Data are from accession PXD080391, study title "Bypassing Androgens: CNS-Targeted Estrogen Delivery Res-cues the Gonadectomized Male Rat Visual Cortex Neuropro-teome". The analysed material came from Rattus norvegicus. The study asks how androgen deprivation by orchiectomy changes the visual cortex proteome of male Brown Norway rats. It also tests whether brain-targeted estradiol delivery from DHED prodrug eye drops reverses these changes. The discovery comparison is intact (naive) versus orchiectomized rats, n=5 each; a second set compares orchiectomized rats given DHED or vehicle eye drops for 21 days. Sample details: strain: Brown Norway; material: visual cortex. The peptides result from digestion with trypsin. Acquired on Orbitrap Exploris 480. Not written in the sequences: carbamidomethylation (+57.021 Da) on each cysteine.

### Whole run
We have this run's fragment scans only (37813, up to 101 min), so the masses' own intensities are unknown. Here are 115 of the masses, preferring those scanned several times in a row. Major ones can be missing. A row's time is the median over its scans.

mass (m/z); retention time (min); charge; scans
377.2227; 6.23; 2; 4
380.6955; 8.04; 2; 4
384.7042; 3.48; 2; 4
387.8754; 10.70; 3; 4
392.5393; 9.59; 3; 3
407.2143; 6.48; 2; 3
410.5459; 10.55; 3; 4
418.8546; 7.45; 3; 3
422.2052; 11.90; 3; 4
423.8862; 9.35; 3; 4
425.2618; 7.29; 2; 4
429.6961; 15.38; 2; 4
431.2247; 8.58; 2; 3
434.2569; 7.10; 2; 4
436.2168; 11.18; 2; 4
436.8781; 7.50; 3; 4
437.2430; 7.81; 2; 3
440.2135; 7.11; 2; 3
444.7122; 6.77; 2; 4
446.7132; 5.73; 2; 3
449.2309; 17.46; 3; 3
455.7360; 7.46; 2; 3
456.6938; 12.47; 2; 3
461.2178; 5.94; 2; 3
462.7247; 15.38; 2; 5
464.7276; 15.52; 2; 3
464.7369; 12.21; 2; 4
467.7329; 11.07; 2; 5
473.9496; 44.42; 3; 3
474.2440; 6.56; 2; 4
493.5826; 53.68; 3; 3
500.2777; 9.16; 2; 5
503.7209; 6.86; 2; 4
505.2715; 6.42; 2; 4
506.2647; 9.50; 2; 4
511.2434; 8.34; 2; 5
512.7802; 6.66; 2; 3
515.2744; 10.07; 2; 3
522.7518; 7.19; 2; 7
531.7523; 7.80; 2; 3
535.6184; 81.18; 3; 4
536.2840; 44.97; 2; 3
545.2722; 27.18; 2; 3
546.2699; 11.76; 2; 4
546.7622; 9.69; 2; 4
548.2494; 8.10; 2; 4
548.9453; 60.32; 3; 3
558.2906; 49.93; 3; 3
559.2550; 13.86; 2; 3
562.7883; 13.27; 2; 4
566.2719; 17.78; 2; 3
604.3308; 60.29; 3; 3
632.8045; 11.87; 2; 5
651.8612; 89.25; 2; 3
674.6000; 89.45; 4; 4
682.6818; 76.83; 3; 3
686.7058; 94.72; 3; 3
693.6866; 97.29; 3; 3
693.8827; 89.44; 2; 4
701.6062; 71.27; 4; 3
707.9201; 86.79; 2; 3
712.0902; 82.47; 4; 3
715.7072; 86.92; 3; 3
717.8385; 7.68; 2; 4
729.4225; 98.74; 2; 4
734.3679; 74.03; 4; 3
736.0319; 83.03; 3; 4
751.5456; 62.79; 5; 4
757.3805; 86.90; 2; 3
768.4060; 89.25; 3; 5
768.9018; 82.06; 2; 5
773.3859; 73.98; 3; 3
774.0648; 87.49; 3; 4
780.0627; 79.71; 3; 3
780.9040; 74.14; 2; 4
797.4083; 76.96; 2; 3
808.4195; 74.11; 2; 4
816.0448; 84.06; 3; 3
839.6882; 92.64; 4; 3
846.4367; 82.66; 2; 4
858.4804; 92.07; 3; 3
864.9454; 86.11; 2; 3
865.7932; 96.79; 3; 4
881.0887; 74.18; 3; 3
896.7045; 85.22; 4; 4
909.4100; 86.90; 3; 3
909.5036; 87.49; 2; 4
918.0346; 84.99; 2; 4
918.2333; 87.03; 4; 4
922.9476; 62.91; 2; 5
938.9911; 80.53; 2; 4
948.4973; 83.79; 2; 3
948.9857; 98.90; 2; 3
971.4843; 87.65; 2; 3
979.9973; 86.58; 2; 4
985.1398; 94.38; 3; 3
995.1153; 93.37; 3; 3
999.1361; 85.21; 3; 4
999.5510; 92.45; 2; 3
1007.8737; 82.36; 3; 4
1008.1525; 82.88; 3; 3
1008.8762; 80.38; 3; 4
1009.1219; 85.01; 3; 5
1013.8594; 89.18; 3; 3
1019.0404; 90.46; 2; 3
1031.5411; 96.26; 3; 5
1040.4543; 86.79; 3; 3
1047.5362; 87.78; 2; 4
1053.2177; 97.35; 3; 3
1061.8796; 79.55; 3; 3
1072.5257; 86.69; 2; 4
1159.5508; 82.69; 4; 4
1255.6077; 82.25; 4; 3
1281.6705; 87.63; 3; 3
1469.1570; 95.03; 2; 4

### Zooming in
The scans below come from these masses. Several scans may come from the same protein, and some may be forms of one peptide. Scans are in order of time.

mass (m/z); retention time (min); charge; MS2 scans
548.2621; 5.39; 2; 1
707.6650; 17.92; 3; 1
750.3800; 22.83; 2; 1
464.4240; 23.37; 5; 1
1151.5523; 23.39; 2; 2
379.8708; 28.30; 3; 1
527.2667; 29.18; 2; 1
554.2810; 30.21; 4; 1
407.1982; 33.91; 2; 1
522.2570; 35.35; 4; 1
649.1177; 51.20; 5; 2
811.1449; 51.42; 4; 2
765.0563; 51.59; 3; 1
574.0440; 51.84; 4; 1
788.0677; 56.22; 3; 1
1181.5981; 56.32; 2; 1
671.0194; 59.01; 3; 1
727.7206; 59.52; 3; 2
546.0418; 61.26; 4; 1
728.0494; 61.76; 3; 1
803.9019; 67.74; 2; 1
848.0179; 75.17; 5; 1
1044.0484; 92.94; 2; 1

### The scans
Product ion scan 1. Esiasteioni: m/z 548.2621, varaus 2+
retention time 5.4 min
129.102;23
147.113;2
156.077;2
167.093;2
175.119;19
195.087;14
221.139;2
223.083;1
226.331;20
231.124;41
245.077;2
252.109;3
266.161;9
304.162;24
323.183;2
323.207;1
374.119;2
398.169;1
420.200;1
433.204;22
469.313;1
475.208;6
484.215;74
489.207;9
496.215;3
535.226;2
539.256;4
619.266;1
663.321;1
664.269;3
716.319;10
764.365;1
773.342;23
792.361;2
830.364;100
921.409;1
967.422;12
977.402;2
Candidate: KHGGPADEER - 0.99
From: Superoxide dismutase [Cu-Zn] (Sod1, P07632)
Labelled peaks: 167.093 [int. HG-CO]; 175.119 [y1]; 195.087 [int. HG]; 245.077 [int. DE]; 252.109 [int. HGG]; 266.161 [b2]; 304.162 [y2]; 323.183 [b3]; 374.119 [int. DEE]; 433.204 [y3]; 475.208 [y9-H2O++]; 484.215 [y9++]; 539.256 [p-H2O++]; 619.266 [y5]; 663.321 [b7]; 716.319 [y6]; 764.365 [a8]; 773.342 [y7]; 792.361 [b8]; 830.364 [y8]; 921.409 [b9]; 967.422 [y9]

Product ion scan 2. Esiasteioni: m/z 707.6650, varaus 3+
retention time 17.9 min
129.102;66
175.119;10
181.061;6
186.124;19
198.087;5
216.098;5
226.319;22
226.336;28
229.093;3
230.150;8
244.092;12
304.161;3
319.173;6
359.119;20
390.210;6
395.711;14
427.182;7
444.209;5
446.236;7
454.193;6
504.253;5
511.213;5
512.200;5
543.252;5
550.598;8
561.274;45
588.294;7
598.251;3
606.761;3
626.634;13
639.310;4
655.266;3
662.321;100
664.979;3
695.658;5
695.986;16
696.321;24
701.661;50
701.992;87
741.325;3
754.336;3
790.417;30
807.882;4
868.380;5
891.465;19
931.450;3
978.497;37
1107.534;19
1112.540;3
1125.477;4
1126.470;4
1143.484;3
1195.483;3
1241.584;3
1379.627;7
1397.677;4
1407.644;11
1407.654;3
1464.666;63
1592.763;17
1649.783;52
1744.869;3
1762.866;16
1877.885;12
Candidate: QDDLGKGGNEESTKTGNAGSR - 0.99
From: Superoxide dismutase [Cu-Zn] (Sod1, P07632)
Labelled peaks: 175.119 [y1]; 186.124 [int. GK]; 216.098 [a2]; 229.093 [int. GGN]; 230.150 [int. TK]; 244.092 [b2]; 319.173 [y3]; 359.119 [b3]; 390.210 [y4]; 395.711 [y8++]; 446.236 [y9++]; 454.193 [b4-H2O]; 504.253 [y5]; 511.213 [b5-H2O]; 512.200 [b5-NH3]; 561.274 [y6]; 588.294 [y18+++]; 606.761 [b12-H2O++]; 626.634 [y19+++]; 639.310 [b6-H2O]; 662.321 [y7]; 664.979 [y20+++]; 701.661 [p-H2O+++]; 701.992 [p-NH3+++]; 754.336 [b8-NH3]; 790.417 [y8]; 868.380 [b9-NH3]; 891.465 [y9]; 978.497 [y10]; 1107.534 [y11]; 1125.477 [b11-H2O]; 1126.470 [b11-NH3]; 1143.484 [b11]; 1407.644 [y14]; 1464.666 [y15]; 1592.763 [y16]; 1649.783 [y17]; 1744.869 [y18-H2O]; 1762.866 [y18]; 1877.885 [y19]

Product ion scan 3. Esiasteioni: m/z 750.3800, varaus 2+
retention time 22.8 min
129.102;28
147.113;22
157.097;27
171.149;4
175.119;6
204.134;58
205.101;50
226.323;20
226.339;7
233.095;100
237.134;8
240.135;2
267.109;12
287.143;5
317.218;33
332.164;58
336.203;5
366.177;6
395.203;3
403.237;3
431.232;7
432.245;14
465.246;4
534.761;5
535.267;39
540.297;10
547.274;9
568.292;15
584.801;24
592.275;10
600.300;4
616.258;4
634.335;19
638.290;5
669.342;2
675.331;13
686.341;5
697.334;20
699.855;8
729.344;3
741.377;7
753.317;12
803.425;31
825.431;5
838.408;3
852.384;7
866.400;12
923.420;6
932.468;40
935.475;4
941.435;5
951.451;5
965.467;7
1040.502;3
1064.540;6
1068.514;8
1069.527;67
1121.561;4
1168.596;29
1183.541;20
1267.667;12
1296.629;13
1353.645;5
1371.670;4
Candidate: TMVVHEKQDDLGK - 0.99
From: Superoxide dismutase [Cu-Zn] (Sod1, P07632)
Labelled peaks: 129.102 [y1-H2O]; 147.113 [y1]; 204.134 [y2]; 205.101 [a2]; 233.095 [b2]; 237.134 [int. VH]; 267.109 [int. HE]; 317.218 [y3]; 332.164 [b3]; 336.203 [int. VVH]; 366.177 [int. VHE]; 395.203 [int. HEK]; 403.237 [a4]; 431.232 [b4]; 432.245 [y4]; 465.246 [int. VVHE]; 534.761 [b9++]; 535.267 [y9++]; 540.297 [a5]; 547.274 [y5]; 568.292 [b5]; 584.801 [y10++]; 592.275 [b10++]; 634.335 [y11++]; 669.342 [a6]; 675.331 [y6]; 697.334 [b6]; 699.855 [y12++]; 741.377 [p-H2O++]; 803.425 [y7]; 825.431 [b7]; 932.468 [y8]; 935.475 [b8-H2O]; 1068.514 [b9]; 1069.527 [y9]; 1168.596 [y10]; 1183.541 [b10]; 1267.667 [y11]; 1296.629 [b11]; 1353.645 [b12]

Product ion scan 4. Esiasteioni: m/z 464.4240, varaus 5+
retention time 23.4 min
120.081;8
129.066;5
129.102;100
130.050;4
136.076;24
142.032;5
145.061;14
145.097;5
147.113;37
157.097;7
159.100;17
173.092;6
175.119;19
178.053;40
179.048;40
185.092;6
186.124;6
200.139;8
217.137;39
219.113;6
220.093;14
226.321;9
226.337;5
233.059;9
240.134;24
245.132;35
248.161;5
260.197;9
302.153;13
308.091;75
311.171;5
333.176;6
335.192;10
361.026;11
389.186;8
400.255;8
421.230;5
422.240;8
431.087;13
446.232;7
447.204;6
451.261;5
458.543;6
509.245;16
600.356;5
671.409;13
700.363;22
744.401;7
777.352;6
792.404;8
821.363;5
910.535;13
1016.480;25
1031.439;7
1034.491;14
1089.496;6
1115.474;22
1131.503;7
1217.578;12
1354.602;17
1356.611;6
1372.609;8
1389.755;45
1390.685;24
Candidate: TM(+15.99)VVHEKQDDLGKGGNEESTK - 0.60; other - 0.40
From: Superoxide dismutase [Cu-Zn] (Sod1, P07632), if the peptide is right
Labelled peaks: 129.102 [y1-H2O]; 147.113 [y1]; 185.092 [b2-CH4SO]; 248.161 [y2]; 335.192 [y3]; 446.232 [y4-H2O]; 447.204 [y4-NH3]; 821.363 [y8]; 1217.578 [y12-NH3]

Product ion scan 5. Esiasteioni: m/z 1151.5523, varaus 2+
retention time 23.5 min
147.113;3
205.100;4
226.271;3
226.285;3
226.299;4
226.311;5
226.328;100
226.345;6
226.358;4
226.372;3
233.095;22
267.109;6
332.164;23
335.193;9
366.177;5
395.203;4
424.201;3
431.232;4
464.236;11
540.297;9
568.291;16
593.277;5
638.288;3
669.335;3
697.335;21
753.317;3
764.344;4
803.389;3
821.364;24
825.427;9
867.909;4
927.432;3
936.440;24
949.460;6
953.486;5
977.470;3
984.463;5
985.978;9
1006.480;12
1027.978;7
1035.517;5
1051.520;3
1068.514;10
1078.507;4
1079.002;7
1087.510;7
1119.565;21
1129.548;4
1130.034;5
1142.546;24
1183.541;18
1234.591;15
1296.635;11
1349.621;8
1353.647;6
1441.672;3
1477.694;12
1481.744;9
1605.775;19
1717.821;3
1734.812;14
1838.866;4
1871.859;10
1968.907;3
Compared with scan 3, this peptide measures about 802.34 Da heavier. The peaks in common include scan 3's b5, b6, b7, b9, b10, b11, b12 and y1. Shifted by that mass: that scan's y2 to 1006.480 (y10 here), y3 to 1119.565 (y11 here), y4 to 1234.591 (y12 here), y5 to 1349.621 (y13 here), y7 to 1605.775 (y15 here).
Candidate: TMVVHEKQDDLGKGGNEESTK - 0.99
From: Superoxide dismutase [Cu-Zn] (Sod1, P07632)
Labelled peaks: 147.113 [y1]; 205.100 [a2]; 233.095 [b2]; 267.109 [int. HE]; 332.164 [b3]; 335.193 [y3]; 366.177 [int. VHE]; 395.203 [int. HEK]; 431.232 [b4]; 464.236 [y4]; 540.297 [a5]; 568.291 [b5]; 593.277 [y5]; 669.335 [a6]; 697.335 [b6]; 764.344 [y7]; 803.389 [y15++]; 821.364 [y8]; 825.427 [b7]; 867.909 [y16++]; 927.432 [y17-H2O++]; 936.440 [y17++]; 949.460 [y9]; 953.486 [b8]; 977.470 [y18-NH3++]; 984.463 [b18++]; 985.978 [y18++]; 1006.480 [y10]; 1027.978 [b19++]; 1035.517 [y19++]; 1068.514 [b9]; 1078.507 [b20++]; 1079.002 [b20++ iso1]; 1119.565 [y11]; 1142.546 [p-H2O++]; 1183.541 [b10]; 1234.591 [y12]; 1296.635 [b11]; 1349.621 [y13]; 1353.647 [b12]; 1481.744 [b13]; 1605.775 [y15]; 1734.812 [y16]; 1838.866 [b17]; 1871.859 [y17]

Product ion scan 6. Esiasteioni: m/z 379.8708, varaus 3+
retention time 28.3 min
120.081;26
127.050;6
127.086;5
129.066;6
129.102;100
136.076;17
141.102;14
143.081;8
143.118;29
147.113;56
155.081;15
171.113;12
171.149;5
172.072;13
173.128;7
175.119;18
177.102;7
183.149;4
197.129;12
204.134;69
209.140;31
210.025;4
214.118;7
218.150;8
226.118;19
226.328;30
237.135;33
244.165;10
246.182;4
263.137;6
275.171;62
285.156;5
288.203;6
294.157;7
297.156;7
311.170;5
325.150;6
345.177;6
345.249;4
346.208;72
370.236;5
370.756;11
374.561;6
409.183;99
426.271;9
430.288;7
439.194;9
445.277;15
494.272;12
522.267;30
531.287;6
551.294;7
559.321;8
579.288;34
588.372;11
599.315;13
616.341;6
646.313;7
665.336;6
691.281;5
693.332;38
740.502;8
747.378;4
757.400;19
Candidate: HVGDLGNVAAGK - 0.99
From: Superoxide dismutase [Cu-Zn] (Sod1, P07632)
Labelled peaks: 129.066 [int. AG]; 129.102 [y1-H2O]; 143.081 [int. AA]; 143.118 [int. LG-CO]; 147.113 [y1]; 171.113 [int. LG]; 172.072 [int. GN]; 204.134 [y2]; 209.140 [a2]; 214.118 [int. NV]; 237.135 [b2]; 275.171 [y3]; 285.156 [int. LGN]; 294.157 [b3]; 346.208 [y4]; 409.183 [b4]; 445.277 [y5]; 494.272 [a5]; 522.267 [b5]; 551.294 [a6]; 559.321 [y6]; 579.288 [b6]; 599.315 [y7-NH3]; 616.341 [y7]; 665.336 [a7]; 693.332 [b7]

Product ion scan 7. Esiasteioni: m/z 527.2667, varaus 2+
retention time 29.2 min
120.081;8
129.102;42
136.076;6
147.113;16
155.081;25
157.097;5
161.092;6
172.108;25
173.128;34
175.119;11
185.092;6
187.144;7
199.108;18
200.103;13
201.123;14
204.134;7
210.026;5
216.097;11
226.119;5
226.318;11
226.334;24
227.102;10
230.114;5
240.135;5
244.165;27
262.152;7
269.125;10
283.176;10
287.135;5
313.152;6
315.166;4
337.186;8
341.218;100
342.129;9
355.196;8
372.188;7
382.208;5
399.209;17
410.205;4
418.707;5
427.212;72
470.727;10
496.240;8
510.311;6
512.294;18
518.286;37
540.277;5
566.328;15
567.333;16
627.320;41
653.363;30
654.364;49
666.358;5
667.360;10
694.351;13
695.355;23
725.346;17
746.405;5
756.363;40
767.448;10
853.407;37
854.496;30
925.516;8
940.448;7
Candidate: LSPEDIHSR - 0.90
From: Tyrosine-protein phosphatase non-receptor type substrate 1 (Sirpa, P97710)
Labelled peaks: 173.128 [a2]; 175.119 [y1]; 201.123 [b2]; 262.152 [y2]; 342.129 [int. PED]; 399.209 [y3]; 470.727 [y8++]; 512.294 [y4]; 627.320 [y5]; 756.363 [y6]; 940.448 [y8]
Probable second peptide in the scan: QASISGPAPPK (2+), giving 147.113 [y1]; 200.103 [b2]; 244.165 [y2]; 287.135 [b3]; 341.218 [y3]; 566.328 [y6]; 653.363 [y7]

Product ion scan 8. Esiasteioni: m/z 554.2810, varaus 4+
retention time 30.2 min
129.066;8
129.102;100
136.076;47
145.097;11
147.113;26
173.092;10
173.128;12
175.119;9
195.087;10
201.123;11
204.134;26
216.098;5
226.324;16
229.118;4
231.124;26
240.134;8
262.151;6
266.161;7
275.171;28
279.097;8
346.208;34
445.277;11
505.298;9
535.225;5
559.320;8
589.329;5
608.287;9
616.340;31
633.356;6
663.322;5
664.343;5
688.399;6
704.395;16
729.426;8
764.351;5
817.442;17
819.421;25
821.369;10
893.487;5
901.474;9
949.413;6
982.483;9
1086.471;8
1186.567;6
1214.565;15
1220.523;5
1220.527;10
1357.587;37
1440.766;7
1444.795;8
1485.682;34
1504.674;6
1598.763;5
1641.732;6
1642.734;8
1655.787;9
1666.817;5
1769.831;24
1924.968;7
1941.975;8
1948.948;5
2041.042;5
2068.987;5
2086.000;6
Compared with scan 6, this peptide measures about 1076.50 Da heavier. Recurring here: scan 6's y1, y2, y3, y4, y5, y6 and y7. Shifted by that mass: that scan's b4 to 1485.682 (b14 here), b5 to 1598.763 (b15 here), b6 to 1655.787 (b16 here), b7 to 1769.831 (b17 here).
Candidate: KHGGPADEERHVGDLGNVAAGK - 0.99
From: Superoxide dismutase [Cu-Zn] (Sod1, P07632)
Labelled peaks: 129.102 [y1-H2O]; 147.113 [y1]; 204.134 [y2]; 266.161 [b2]; 275.171 [y3]; 346.208 [y4]; 445.277 [y5]; 559.320 [y6]; 616.340 [y7]; 663.322 [b7]; 729.426 [y8]; 901.474 [y10]; 1186.567 [a11]; 1214.565 [b11]; 1485.682 [b14]; 1598.763 [b15]; 1655.787 [b16]; 1666.817 [y16]; 1769.831 [b17]; 1948.948 [y20]; 2068.987 [y21-NH3]; 2086.000 [y21]

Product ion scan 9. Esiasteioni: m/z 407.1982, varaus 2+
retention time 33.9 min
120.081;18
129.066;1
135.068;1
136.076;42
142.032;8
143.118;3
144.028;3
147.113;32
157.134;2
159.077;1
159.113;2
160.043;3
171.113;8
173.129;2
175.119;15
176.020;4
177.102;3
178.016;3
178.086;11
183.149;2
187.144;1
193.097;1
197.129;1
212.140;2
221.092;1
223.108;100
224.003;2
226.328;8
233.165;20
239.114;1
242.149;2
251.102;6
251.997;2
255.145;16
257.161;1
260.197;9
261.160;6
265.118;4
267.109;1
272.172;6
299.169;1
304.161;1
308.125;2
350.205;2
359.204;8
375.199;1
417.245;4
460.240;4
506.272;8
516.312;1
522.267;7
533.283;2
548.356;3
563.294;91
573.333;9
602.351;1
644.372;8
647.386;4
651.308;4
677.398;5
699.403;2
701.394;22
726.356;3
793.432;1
Candidate: SYGFSPR - 0.99
From: Tyrosine-protein phosphatase non-receptor type substrate 1 (Sirpa, P97710)
Labelled peaks: 120.081 [Imm-F]; 136.076 [Imm-Y]; 175.119 [y1]; 193.097 [int. YG-CO]; 221.092 [int. YG]; 223.108 [a2]; 251.102 [b2]; 255.145 [y2-NH3]; 272.172 [y2]; 308.125 [b3]; 359.204 [y3]; 506.272 [y4]; 563.294 [y5]; 726.356 [y6]

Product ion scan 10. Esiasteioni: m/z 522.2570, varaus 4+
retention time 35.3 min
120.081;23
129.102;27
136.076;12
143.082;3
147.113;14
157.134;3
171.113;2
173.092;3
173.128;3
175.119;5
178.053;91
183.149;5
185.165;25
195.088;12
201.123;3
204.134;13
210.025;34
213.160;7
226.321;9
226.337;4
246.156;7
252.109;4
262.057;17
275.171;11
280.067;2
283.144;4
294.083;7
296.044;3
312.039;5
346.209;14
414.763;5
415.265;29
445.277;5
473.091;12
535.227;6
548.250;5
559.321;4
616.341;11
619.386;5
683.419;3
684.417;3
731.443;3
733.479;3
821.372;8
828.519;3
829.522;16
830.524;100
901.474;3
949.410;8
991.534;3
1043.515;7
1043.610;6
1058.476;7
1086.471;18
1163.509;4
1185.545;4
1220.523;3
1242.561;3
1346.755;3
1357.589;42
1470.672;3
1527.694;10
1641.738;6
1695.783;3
Compared with scan 8, the neutral mass is about 128.10 Da lighter. Recurring here: that scan's y1, y2, y3, y4, y5, y6, y7 and y10. Moved by the same mass: that scan's b7 to 535.227 (b6 here), b11 to 1086.471 (b10 here), b14 to 1357.589 (b13 here), b15 to 1470.672 (b14 here), b16 to 1527.694 (b15 here).
Candidate: HGGPADEERHVGDLGNVAAGK - 0.99
From: Superoxide dismutase [Cu-Zn] (Sod1, P07632)
Labelled peaks: 129.102 [y1-H2O]; 147.113 [y1]; 195.088 [b2]; 204.134 [y2]; 252.109 [b3]; 275.171 [y3]; 346.209 [y4]; 445.277 [y5]; 535.227 [b6]; 559.321 [y6]; 616.341 [y7]; 821.372 [b16++]; 901.474 [y10]; 949.410 [b9]; 1058.476 [a10]; 1086.471 [b10]; 1185.545 [b11]; 1242.561 [b12]; 1357.589 [b13]; 1470.672 [b14]; 1527.694 [b15]; 1641.738 [b16]

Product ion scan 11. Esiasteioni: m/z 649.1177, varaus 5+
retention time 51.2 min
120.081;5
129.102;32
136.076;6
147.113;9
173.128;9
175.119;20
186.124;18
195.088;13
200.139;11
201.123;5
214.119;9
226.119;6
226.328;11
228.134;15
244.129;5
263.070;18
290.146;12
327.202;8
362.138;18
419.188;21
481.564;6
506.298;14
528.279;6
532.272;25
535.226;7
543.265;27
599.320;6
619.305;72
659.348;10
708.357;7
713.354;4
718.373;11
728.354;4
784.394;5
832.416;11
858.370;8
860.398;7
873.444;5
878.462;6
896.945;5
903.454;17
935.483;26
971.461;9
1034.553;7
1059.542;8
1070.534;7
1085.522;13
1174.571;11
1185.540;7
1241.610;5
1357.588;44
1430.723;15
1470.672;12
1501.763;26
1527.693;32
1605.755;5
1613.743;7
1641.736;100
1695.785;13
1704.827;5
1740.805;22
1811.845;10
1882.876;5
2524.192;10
Compared with scan 10, this peptide measures about 1155.55 Da heavier. Shared peaks include scan 10's b2, b6, b11, b13, b14, b15 and b16. Shifted by that mass: that scan's y3 to 1430.723 (y14 here), y4 to 1501.763 (y15 here).
Candidate: HGGPADEERHVGDLGNVAAGKDGVANVSIEDR - 0.99
From: Superoxide dismutase [Cu-Zn] (Sod1, P07632)
Labelled peaks: 173.128 [int. SI-CO]; 175.119 [y1]; 186.124 [int. GK]; 195.088 [b2]; 201.123 [int. SI]; 214.119 [int. NV]; 226.119 [int. GPA]; 228.134 [int. GVA]; 244.129 [int. KD]; 290.146 [y2]; 419.188 [y3]; 532.272 [y4]; 535.226 [b6]; 619.305 [y5]; 718.373 [y6]; 832.416 [y7]; 903.454 [y8]; 1059.542 [y10]; 1174.571 [y11]; 1185.540 [b11]; 1357.588 [b13]; 1430.723 [y14]; 1470.672 [b14]; 1501.763 [y15]; 1527.693 [b15]; 1613.743 [a16]; 1641.736 [b16]; 1740.805 [b17]; 1811.845 [b18]; 1882.876 [b19]; 2524.192 [b26]
Probable second peptide in the scan: M(+15.99)DVGGLSDPYVK (2+), giving 147.113 [y1]; 263.070 [b2]; 362.138 [b3]; 506.298 [y4]; 708.357 [y6]; 878.462 [y8]; 935.483 [y9]; 1034.553 [y10]

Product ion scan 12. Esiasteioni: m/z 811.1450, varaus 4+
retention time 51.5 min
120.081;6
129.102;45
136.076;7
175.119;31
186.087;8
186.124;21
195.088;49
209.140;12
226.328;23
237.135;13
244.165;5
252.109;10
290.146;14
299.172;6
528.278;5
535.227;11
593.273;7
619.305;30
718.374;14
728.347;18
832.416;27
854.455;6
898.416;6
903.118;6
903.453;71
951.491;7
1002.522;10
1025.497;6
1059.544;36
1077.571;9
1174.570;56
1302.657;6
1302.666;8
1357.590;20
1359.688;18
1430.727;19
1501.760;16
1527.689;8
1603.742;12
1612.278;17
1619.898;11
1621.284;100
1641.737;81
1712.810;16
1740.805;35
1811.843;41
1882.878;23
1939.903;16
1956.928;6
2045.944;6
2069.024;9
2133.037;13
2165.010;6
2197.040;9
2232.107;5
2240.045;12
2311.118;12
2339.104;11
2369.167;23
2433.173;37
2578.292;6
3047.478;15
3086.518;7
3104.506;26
Same neutral mass as scan 11, in a different charge state and at about the same time. Recurring here: scan 11's y5, y6, y7, y8, y10, y11, y14 and y15.
Candidate: HGGPADEERHVGDLGNVAAGKDGVANVSIEDR - 0.99
From: Superoxide dismutase [Cu-Zn] (Sod1, P07632)
Labelled peaks: 175.119 [y1]; 186.087 [int. AN]; 186.124 [int. GK]; 195.088 [b2]; 209.140 [int. HV-CO]; 237.135 [int. HV]; 252.109 [b3]; 290.146 [y2]; 299.172 [int. VAAG]; 535.227 [b6]; 593.273 [b11++]; 619.305 [y5]; 718.374 [y6]; 728.347 [b22+++]; 832.416 [y7]; 903.118 [y26+++]; 903.453 [y8]; 1002.522 [y9]; 1025.497 [b21-H2O++]; 1059.544 [y10]; 1174.570 [y11]; 1302.666 [y12]; 1357.590 [b13]; 1359.688 [y13]; 1430.727 [y14]; 1501.760 [y15]; 1527.689 [b15]; 1621.284 [p++]; 1641.737 [b16]; 1712.810 [a17]; 1740.805 [b17]; 1811.843 [b18]; 1882.878 [b19]; 1939.903 [b20]; 2165.010 [b22-H2O]; 2240.045 [b23]; 2311.118 [a24]; 2339.104 [b24]; 2578.292 [y25]; 3047.478 [y30]; 3104.506 [y31]

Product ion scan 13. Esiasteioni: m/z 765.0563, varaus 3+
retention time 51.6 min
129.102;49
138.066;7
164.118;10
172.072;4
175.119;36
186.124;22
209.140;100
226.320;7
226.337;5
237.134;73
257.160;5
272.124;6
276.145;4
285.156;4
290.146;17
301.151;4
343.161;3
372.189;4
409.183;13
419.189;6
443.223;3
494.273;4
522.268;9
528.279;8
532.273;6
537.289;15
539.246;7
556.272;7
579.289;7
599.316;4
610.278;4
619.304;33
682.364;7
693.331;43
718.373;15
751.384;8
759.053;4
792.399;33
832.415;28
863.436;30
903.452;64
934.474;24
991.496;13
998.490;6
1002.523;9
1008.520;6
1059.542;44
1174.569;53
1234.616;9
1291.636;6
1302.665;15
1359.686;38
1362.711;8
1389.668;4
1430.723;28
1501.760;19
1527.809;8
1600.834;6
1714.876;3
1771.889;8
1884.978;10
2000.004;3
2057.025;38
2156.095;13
Compared with scan 12, this peptide measures about 948.40 Da lighter. Shared peaks include that scan's y8, y9, y10, y11, y12, y13, y14 and y15. Shifted by that mass: scan 12's b13 to 409.183 (b4 here), b15 to 579.289 (b6 here), b16 to 693.331 (b7 here), b17 to 792.399 (b8 here), b18 to 863.436 (b9 here).
Candidate: HVGDLGNVAAGKDGVANVSIEDR - 0.99
From: Superoxide dismutase [Cu-Zn] (Sod1, P07632)
Labelled peaks: 172.072 [int. GN]; 175.119 [y1]; 186.124 [int. GK]; 209.140 [a2]; 237.134 [b2]; 257.160 [int. AGK]; 272.124 [int. VGD]; 276.145 [b3-H2O]; 285.156 [int. LGN]; 290.146 [y2]; 301.151 [y5-H2O++]; 343.161 [int. GDLG]; 372.189 [int. AGKD]; 409.183 [b4]; 419.189 [y3]; 443.223 [y8-H2O++]; 494.273 [a5]; 522.268 [b5]; 532.273 [y4]; 579.289 [b6]; 619.304 [y5]; 693.331 [b7]; 718.373 [y6]; 751.384 [y15++]; 759.053 [p-H2O+++]; 792.399 [b8]; 832.415 [y7]; 863.436 [b9]; 903.452 [y8]; 934.474 [b10]; 991.496 [b11]; 1002.523 [y9]; 1059.542 [y10]; 1174.569 [y11]; 1234.616 [b13]; 1291.636 [b14]; 1302.665 [y12]; 1359.686 [y13]; 1430.723 [y14]; 1501.760 [y15]; 1600.834 [y16]; 1714.876 [y17]; 1771.889 [y18]; 1884.978 [y19]; 2000.004 [y20]; 2057.025 [y21]; 2156.095 [y22]

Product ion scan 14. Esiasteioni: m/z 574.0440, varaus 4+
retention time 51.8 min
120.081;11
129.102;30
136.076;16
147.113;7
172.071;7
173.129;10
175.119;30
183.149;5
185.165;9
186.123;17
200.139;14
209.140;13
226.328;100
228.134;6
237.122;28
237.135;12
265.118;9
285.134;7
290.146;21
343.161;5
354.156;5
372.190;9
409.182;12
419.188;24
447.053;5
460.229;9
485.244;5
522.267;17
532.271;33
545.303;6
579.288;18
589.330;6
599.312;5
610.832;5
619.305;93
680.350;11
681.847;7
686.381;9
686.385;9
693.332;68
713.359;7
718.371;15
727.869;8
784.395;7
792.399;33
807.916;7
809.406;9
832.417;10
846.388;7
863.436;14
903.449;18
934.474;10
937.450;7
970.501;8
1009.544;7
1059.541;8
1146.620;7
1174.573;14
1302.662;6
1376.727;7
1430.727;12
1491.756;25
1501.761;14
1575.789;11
The same neutral mass as scan 13, in a different charge state and at about the same time. Recurring here: that scan's y6, y7, y8, y10, y11, y12, y14 and y15.
Candidate: HVGDLGNVAAGKDGVANVSIEDR - 0.99
From: Superoxide dismutase [Cu-Zn] (Sod1, P07632)
Labelled peaks: 172.071 [int. GN]; 175.119 [y1]; 186.123 [int. GK]; 209.140 [a2]; 228.134 [int. GVA]; 237.135 [b2]; 290.146 [y2]; 343.161 [int. GDLG]; 372.190 [int. AGKD]; 409.182 [b4]; 419.188 [y3]; 522.267 [b5]; 532.271 [y4]; 579.288 [b6]; 619.305 [y5]; 680.350 [y13++]; 693.332 [b7]; 718.371 [y6]; 792.399 [b8]; 832.417 [y7]; 863.436 [b9]; 903.449 [y8]; 934.474 [b10]; 1059.541 [y10]; 1174.573 [y11]; 1302.662 [y12]; 1430.727 [y14]; 1501.761 [y15]; 1575.789 [b17]

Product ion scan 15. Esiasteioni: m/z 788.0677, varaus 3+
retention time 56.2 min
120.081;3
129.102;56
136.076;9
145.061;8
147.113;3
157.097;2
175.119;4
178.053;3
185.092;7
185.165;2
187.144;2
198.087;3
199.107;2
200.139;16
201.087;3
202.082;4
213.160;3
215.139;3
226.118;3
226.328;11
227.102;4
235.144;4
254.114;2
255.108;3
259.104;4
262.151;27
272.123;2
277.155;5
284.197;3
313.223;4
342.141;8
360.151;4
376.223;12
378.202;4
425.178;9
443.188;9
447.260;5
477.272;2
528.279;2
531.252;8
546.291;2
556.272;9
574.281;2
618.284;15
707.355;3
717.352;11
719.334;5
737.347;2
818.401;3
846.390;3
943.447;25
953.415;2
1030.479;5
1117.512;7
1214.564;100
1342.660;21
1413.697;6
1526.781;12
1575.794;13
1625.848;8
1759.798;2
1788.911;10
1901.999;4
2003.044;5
Candidate: SGGGTTLYVLAKPSSPEVSGPDSR - 0.99
From: Tyrosine-protein phosphatase non-receptor type substrate 1 (Sirpa, P97710)
Labelled peaks: 136.076 [Imm-Y]; 145.061 [b2]; 157.097 [int. PS-CO]; 175.119 [y1]; 185.092 [int. PS]; 185.165 [int. VL-CO]; 187.144 [int. TL-CO]; 199.107 [int. PE-CO]; 200.139 [int. AK]; 202.082 [b3]; 213.160 [int. VL]; 215.139 [int. TL]; 227.102 [int. PE]; 254.114 [int. PSS-H2O]; 259.104 [b4]; 262.151 [y2]; 272.123 [int. PSS]; 277.155 [int. LY]; 284.197 [int. VLA]; 313.223 [int. LAK]; 342.141 [b5-H2O]; 360.151 [b5]; 376.223 [int. LYV]; 378.202 [int. TLY]; 443.188 [b6-H2O]; 447.260 [int. YVLA]; 477.272 [int. TLYV]; 531.252 [y5]; 546.291 [a7]; 556.272 [b7-H2O]; 574.281 [b7]; 618.284 [y6]; 707.355 [y14++]; 717.352 [y7]; 719.334 [b8-H2O]; 737.347 [b8]; 818.401 [b9-H2O]; 846.390 [y8]; 943.447 [y9]; 1030.479 [y10]; 1117.512 [y11]; 1214.564 [y12]; 1342.660 [y13]; 1413.697 [y14]; 1526.781 [y15]; 1625.848 [y16]; 1788.911 [y17]; 1901.999 [y18]; 2003.044 [y19]

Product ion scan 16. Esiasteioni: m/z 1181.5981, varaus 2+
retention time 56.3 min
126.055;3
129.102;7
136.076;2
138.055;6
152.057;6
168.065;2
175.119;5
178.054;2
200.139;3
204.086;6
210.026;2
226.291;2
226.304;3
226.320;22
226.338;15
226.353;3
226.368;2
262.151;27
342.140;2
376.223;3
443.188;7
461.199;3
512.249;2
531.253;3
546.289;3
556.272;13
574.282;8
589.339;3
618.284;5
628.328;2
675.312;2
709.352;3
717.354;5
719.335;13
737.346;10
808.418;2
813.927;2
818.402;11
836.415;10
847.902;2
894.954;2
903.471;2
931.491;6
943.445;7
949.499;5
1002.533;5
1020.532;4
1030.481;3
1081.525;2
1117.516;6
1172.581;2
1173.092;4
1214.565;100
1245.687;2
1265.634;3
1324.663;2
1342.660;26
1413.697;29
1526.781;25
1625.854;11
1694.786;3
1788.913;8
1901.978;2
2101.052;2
The same neutral mass as scan 15, in a different charge state and at about the same time. The peaks in common include scan 15's y10, y11, y12, y13, y14, y15, y16 and y17.
Candidate: SGGGTTLYVLAKPSSPEVSGPDSR - 0.99
From: Tyrosine-protein phosphatase non-receptor type substrate 1 (Sirpa, P97710)
Labelled peaks: 136.076 [Imm-Y]; 175.119 [y1]; 200.139 [int. AK]; 262.151 [y2]; 342.140 [b5-H2O]; 376.223 [int. LYV]; 443.188 [b6-H2O]; 461.199 [b6]; 531.253 [y5]; 546.289 [a7]; 556.272 [b7-H2O]; 574.282 [b7]; 618.284 [y6]; 709.352 [a8]; 717.354 [y7]; 719.335 [b8-H2O]; 737.346 [b8]; 808.418 [a9]; 818.402 [b9-H2O]; 836.415 [b9]; 894.954 [y17++]; 931.491 [b10-H2O]; 943.445 [y9]; 949.499 [b10]; 1002.533 [b11-H2O]; 1020.532 [b11]; 1030.481 [y10]; 1117.516 [y11]; 1173.092 [p-NH3++]; 1214.565 [y12]; 1245.687 [b13]; 1342.660 [y13]; 1413.697 [y14]; 1526.781 [y15]; 1625.854 [y16]; 1788.913 [y17]; 2101.052 [b22]

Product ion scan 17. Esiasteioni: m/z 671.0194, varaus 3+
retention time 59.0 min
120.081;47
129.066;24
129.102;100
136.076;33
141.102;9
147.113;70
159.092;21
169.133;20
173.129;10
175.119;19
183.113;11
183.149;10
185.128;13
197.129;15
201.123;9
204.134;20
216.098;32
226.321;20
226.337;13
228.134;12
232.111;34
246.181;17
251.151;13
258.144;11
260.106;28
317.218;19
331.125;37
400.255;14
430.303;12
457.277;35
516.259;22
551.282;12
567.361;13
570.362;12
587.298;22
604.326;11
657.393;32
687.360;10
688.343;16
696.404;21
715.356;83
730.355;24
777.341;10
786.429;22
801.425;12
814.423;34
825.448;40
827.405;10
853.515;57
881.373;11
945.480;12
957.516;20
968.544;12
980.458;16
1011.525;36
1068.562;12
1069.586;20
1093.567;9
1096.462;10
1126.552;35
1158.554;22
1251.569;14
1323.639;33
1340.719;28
Candidate: CVLKGDGPVQGVIHFEQK - 0.99
From: Superoxide dismutase [Cu-Zn] (Sod1, P07632)
Labelled peaks: 120.081 [Imm-F]; 129.102 [y1-H2O]; 147.113 [y1]; 232.111 [a2]; 258.144 [y2-NH3]; 260.106 [b2]; 551.282 [y4]; 688.343 [y5]; 730.355 [b7]; 801.425 [y6]; 827.405 [b8]; 957.516 [y8]
Probable second peptide in the scan: RMLDAQVQTDPVSIGPVGK (3+), giving 204.134 [y2]; 400.255 [y4]; 457.277 [y5]; 516.259 [b4]; 570.362 [y6]; 587.298 [b5]; 657.393 [y7]; 715.356 [b6]; 814.423 [b7]; 853.515 [y9]; 968.544 [y10]; 1069.586 [y11]; 1158.554 [b10]

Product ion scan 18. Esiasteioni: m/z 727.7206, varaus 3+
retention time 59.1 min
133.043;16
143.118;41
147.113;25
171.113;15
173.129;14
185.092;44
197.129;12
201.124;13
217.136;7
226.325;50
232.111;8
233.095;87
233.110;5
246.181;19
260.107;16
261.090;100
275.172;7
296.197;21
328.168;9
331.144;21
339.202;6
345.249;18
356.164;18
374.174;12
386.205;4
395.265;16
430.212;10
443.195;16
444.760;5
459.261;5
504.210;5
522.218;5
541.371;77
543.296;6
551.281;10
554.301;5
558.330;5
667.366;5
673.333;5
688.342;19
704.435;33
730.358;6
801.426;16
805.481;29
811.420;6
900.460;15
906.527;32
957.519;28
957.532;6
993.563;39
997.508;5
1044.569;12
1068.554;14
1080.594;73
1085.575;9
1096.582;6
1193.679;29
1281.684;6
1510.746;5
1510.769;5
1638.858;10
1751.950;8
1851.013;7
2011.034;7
Against scan 17, this peptide measures about 170.10 Da heavier. The peaks in common include that scan's y1, y4, y5, y6 and y8. Moved by the same mass: scan 17's b2 to 430.212 (b4 here), b7 to 900.460 (b9 here), b8 to 997.508 (b10 here).
Candidate: AVCVLKGDGPVQGVIHFEQK - 0.99
From: Superoxide dismutase [Cu-Zn] (Sod1, P07632)
Labelled peaks: 133.043 [Imm-C(cam)]; 143.118 [a2]; 147.113 [y1]; 171.113 [b2]; 275.172 [y2]; 331.144 [b3]; 386.205 [y3-H2O]; 430.212 [b4]; 543.296 [b5]; 551.281 [y4]; 688.342 [y5]; 801.426 [y6]; 811.420 [y15-NH3++]; 900.460 [b9]; 957.519 [y8]; 997.508 [b10]; 1068.554 [y9-NH3]; 1085.575 [y9]; 1096.582 [b11]; 1510.769 [y14]; 1638.858 [y15]; 1751.950 [y16]; 1851.013 [y17]; 2011.034 [y18]
Probable second peptide in the scan: EMLSSTTYPVVVK (2+), giving 246.181 [y2]; 261.090 [b2]; 345.249 [y3]; 374.174 [b3]; 541.371 [y5]; 704.435 [y6]; 805.481 [y7]; 906.527 [y8]; 993.563 [y9]; 1080.594 [y10]; 1193.679 [y11]

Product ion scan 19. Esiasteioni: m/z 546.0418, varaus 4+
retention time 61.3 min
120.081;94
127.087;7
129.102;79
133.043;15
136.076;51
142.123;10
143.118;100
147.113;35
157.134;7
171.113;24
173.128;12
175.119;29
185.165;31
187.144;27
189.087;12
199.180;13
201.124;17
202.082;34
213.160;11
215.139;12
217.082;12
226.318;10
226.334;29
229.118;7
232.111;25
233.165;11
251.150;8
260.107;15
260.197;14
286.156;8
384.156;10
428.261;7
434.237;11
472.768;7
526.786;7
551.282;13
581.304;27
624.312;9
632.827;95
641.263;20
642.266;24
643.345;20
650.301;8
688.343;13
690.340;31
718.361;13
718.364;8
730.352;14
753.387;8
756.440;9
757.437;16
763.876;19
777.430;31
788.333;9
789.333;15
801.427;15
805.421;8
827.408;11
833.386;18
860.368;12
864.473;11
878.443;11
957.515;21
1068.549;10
The same neutral mass as scan 18, in a different charge state, but 2 min later. The peaks in common include scan 18's b2, y1, y4, y5, y6 and y8.
Candidate: AVCVLKGDGPVQGVIHFEQK - 0.90
From: Superoxide dismutase [Cu-Zn] (Sod1, P07632)
Labelled peaks: 120.081 [Imm-F]; 129.102 [y1-H2O]; 133.043 [Imm-C(cam)]; 143.118 [a2]; 147.113 [y1]; 171.113 [b2]; 551.282 [y4]; 632.827 [b13-NH3++]; 688.343 [y5]; 718.364 [y13-H2O++]; 801.427 [y6]; 957.515 [y8]; 1068.549 [y9-NH3]

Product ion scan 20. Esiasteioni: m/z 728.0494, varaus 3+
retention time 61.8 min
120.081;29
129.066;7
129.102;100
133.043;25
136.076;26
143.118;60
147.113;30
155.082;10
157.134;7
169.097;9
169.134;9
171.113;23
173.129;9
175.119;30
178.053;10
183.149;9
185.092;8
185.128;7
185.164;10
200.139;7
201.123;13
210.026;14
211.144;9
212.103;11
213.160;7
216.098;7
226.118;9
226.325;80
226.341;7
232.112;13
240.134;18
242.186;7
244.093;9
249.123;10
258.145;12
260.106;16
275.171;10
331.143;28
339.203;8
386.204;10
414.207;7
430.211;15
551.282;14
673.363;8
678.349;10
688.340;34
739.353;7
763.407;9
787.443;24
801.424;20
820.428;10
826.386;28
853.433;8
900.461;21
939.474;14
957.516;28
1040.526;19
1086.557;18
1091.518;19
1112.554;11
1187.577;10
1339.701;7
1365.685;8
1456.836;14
Against scan 18, the neutral mass is about 0.99 Da heavier. Shared peaks include that scan's b4, b9, y1, y2, y4, y5, y6 and y8. Moved by the same mass: that scan's y9 to 1086.557.
Candidate: AVCVLKGDGPVQ(+0.98)GVIHFEQK - 0.99
From: Superoxide dismutase [Cu-Zn] (Sod1, P07632)
Labelled peaks: 120.081 [Imm-F]; 129.102 [y1-H2O]; 133.043 [Imm-C(cam)]; 143.118 [a2]; 147.113 [y1]; 171.113 [b2]; 258.145 [y2-NH3]; 275.171 [y2]; 331.143 [b3]; 386.204 [y3-H2O]; 430.211 [b4]; 551.282 [y4]; 688.340 [y5]; 801.424 [y6]; 820.428 [y15++]; 900.461 [b9]; 957.516 [y8]; 1086.557 [y9]; 1339.701 [y12]

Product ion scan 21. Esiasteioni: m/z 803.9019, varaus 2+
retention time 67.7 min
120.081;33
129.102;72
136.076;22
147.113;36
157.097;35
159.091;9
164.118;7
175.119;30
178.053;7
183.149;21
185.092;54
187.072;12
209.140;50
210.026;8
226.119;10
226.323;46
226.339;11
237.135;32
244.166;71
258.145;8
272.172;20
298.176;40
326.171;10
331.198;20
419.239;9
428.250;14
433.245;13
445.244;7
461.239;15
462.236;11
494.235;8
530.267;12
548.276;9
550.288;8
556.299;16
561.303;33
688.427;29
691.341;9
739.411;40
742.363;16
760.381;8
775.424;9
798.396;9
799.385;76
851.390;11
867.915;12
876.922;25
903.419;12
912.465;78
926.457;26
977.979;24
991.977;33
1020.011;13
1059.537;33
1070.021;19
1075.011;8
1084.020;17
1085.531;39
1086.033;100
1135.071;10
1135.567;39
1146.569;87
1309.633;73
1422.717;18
Candidate: SPIYSFIGGEHFPR - 0.99
From: Tyrosine-protein phosphatase non-receptor type substrate 1 (Sirpa, P97710)
Labelled peaks: 120.081 [Imm-F]; 136.076 [Imm-Y]; 157.097 [a2]; 175.119 [y1]; 185.092 [b2]; 187.072 [int. GE]; 272.172 [y2]; 298.176 [b3]; 419.239 [y3]; 433.245 [a4]; 461.239 [b4]; 530.267 [y9++]; 548.276 [b5]; 556.299 [y4]; 742.363 [y6]; 760.381 [y13++]; 799.385 [y7]; 912.465 [y8]; 1059.537 [y9]; 1146.569 [y10]; 1309.633 [y11]; 1422.717 [y12]

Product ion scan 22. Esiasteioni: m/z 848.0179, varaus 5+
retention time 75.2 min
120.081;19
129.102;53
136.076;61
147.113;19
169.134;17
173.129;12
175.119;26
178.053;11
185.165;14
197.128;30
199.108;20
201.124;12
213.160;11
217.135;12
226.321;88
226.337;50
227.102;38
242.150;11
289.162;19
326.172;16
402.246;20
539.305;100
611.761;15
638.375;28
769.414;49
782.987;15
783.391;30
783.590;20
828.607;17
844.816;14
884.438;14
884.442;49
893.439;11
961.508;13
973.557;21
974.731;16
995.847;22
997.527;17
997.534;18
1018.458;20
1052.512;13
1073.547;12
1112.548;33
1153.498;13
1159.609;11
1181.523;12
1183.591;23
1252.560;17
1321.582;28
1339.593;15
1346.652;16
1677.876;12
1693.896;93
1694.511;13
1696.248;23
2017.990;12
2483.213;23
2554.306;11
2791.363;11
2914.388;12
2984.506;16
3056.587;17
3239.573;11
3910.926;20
Candidate: VPEPNNHTEYASIETGKLPRPEDTLTYADLDMVHLNR - 0.99
From: Tyrosine-protein phosphatase non-receptor type substrate 1 (Sirpa, P97710)
Labelled peaks: 136.076 [Imm-Y]; 169.134 [a2]; 173.129 [int. SI-CO]; 175.119 [y1]; 197.128 [b2]; 199.108 [int. PE-CO]; 201.124 [int. SI]; 227.102 [int. PE]; 289.162 [y2]; 326.172 [b3]; 402.246 [y3]; 539.305 [y4]; 638.375 [y5]; 769.414 [y6]; 782.987 [y34^5]; 884.442 [y7]; 997.527 [y8]; 1018.458 [b9]; 1073.547 [y28+++]; 1112.548 [y9]; 1181.523 [b10]; 1183.591 [y10]; 1252.560 [b11]; 1321.582 [b12-H2O]; 1339.593 [b12]; 1346.652 [y11]; 2554.306 [y22]; 2984.506 [y26]; 3239.573 [b29]; 3910.926 [y34]

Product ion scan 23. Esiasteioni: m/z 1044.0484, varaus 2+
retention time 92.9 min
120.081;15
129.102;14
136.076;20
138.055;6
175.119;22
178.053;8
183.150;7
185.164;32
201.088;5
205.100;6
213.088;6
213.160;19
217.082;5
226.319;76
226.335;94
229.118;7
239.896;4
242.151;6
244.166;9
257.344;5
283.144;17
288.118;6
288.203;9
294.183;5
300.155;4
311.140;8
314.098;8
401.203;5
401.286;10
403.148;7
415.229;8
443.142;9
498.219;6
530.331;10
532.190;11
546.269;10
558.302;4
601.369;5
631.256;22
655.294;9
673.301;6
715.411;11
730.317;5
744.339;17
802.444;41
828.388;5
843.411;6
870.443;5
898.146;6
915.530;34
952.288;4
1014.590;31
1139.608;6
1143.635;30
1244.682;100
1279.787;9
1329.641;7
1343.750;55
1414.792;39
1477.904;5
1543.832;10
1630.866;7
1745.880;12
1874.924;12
Candidate: IVEDSEAVTEVLSNAELLR - 0.99
From: 26S proteasome non-ATPase regulatory subunit 5 (Psmd5, G3V8G2)
Labelled peaks: 175.119 [y1]; 185.164 [a2]; 201.088 [int. EA]; 213.160 [b2]; 217.082 [int. SE]; 229.118 [int. VE]; 288.118 [int. SEA]; 288.203 [y2]; 300.155 [int. EAV]; 401.203 [int. EAVT]; 401.286 [y3]; 403.148 [int. DSEA]; 530.331 [y4]; 601.369 [y5]; 655.294 [b6-H2O]; 673.301 [b6]; 715.411 [y6]; 744.339 [b7]; 802.444 [y7]; 843.411 [b8]; 915.530 [y8]; 1014.590 [y9]; 1143.635 [y10]; 1244.682 [y11]; 1343.750 [y12]; 1414.792 [y13]; 1543.832 [y14]; 1630.866 [y15]; 1745.880 [y16]; 1874.924 [y17]

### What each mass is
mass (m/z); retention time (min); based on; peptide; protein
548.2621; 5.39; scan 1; KHGGPADEER; Sod1
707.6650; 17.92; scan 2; QDDLGKGGNEESTKTGNAGSR; Sod1
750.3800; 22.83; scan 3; TMVVHEKQDDLGK; Sod1
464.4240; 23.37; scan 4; TM(+15.99)VVHEKQDDLGKGGNEESTK (uncertain); Sod1, if the peptide is right
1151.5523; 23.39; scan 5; TMVVHEKQDDLGKGGNEESTK; Sod1
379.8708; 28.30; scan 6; HVGDLGNVAAGK; Sod1
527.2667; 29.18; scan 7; LSPEDIHSR; Sirpa
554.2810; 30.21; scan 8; KHGGPADEERHVGDLGNVAAGK; Sod1
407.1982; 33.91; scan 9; SYGFSPR; Sirpa
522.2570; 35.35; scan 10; HGGPADEERHVGDLGNVAAGK; Sod1
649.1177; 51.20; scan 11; HGGPADEERHVGDLGNVAAGKDGVANVSIEDR; Sod1
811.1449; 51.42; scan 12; HGGPADEERHVGDLGNVAAGKDGVANVSIEDR; Sod1
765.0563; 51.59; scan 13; HVGDLGNVAAGKDGVANVSIEDR; Sod1
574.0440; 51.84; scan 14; HVGDLGNVAAGKDGVANVSIEDR; Sod1
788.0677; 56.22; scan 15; SGGGTTLYVLAKPSSPEVSGPDSR; Sirpa
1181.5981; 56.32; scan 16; SGGGTTLYVLAKPSSPEVSGPDSR; Sirpa
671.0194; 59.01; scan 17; CVLKGDGPVQGVIHFEQK; Sod1
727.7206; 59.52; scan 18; AVCVLKGDGPVQGVIHFEQK; Sod1
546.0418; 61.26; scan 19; AVCVLKGDGPVQGVIHFEQK; Sod1
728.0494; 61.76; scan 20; AVCVLKGDGPVQ(+0.98)GVIHFEQK; Sod1
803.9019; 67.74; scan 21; SPIYSFIGGEHFPR; Sirpa
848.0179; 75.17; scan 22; VPEPNNHTEYASIETGKLPRPEDTLTYADLDMVHLNR; Sirpa
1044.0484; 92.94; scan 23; IVEDSEAVTEVLSNAELLR; Psmd5

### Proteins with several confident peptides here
- Scans 1, 2, 3, 5, 6, 8, 10, 11, 12, 13, 14, 17, 18, 19 and 20: 11 peptides of Superoxide dismutase [Cu-Zn] (Sod1, P07632). These scans cover residues 5-24, 71-103 and 117-144 of its 154 residues. Scan 4 may belong here too.
- Scans 7, 9, 15, 16, 21 and 22: 5 peptides of Tyrosine-protein phosphatase non-receptor type substrate 1 (Sirpa, P97710). These scans cover residues 77-90, 138-161, 174-180, 218-226 and 451-487 of its 509 residues.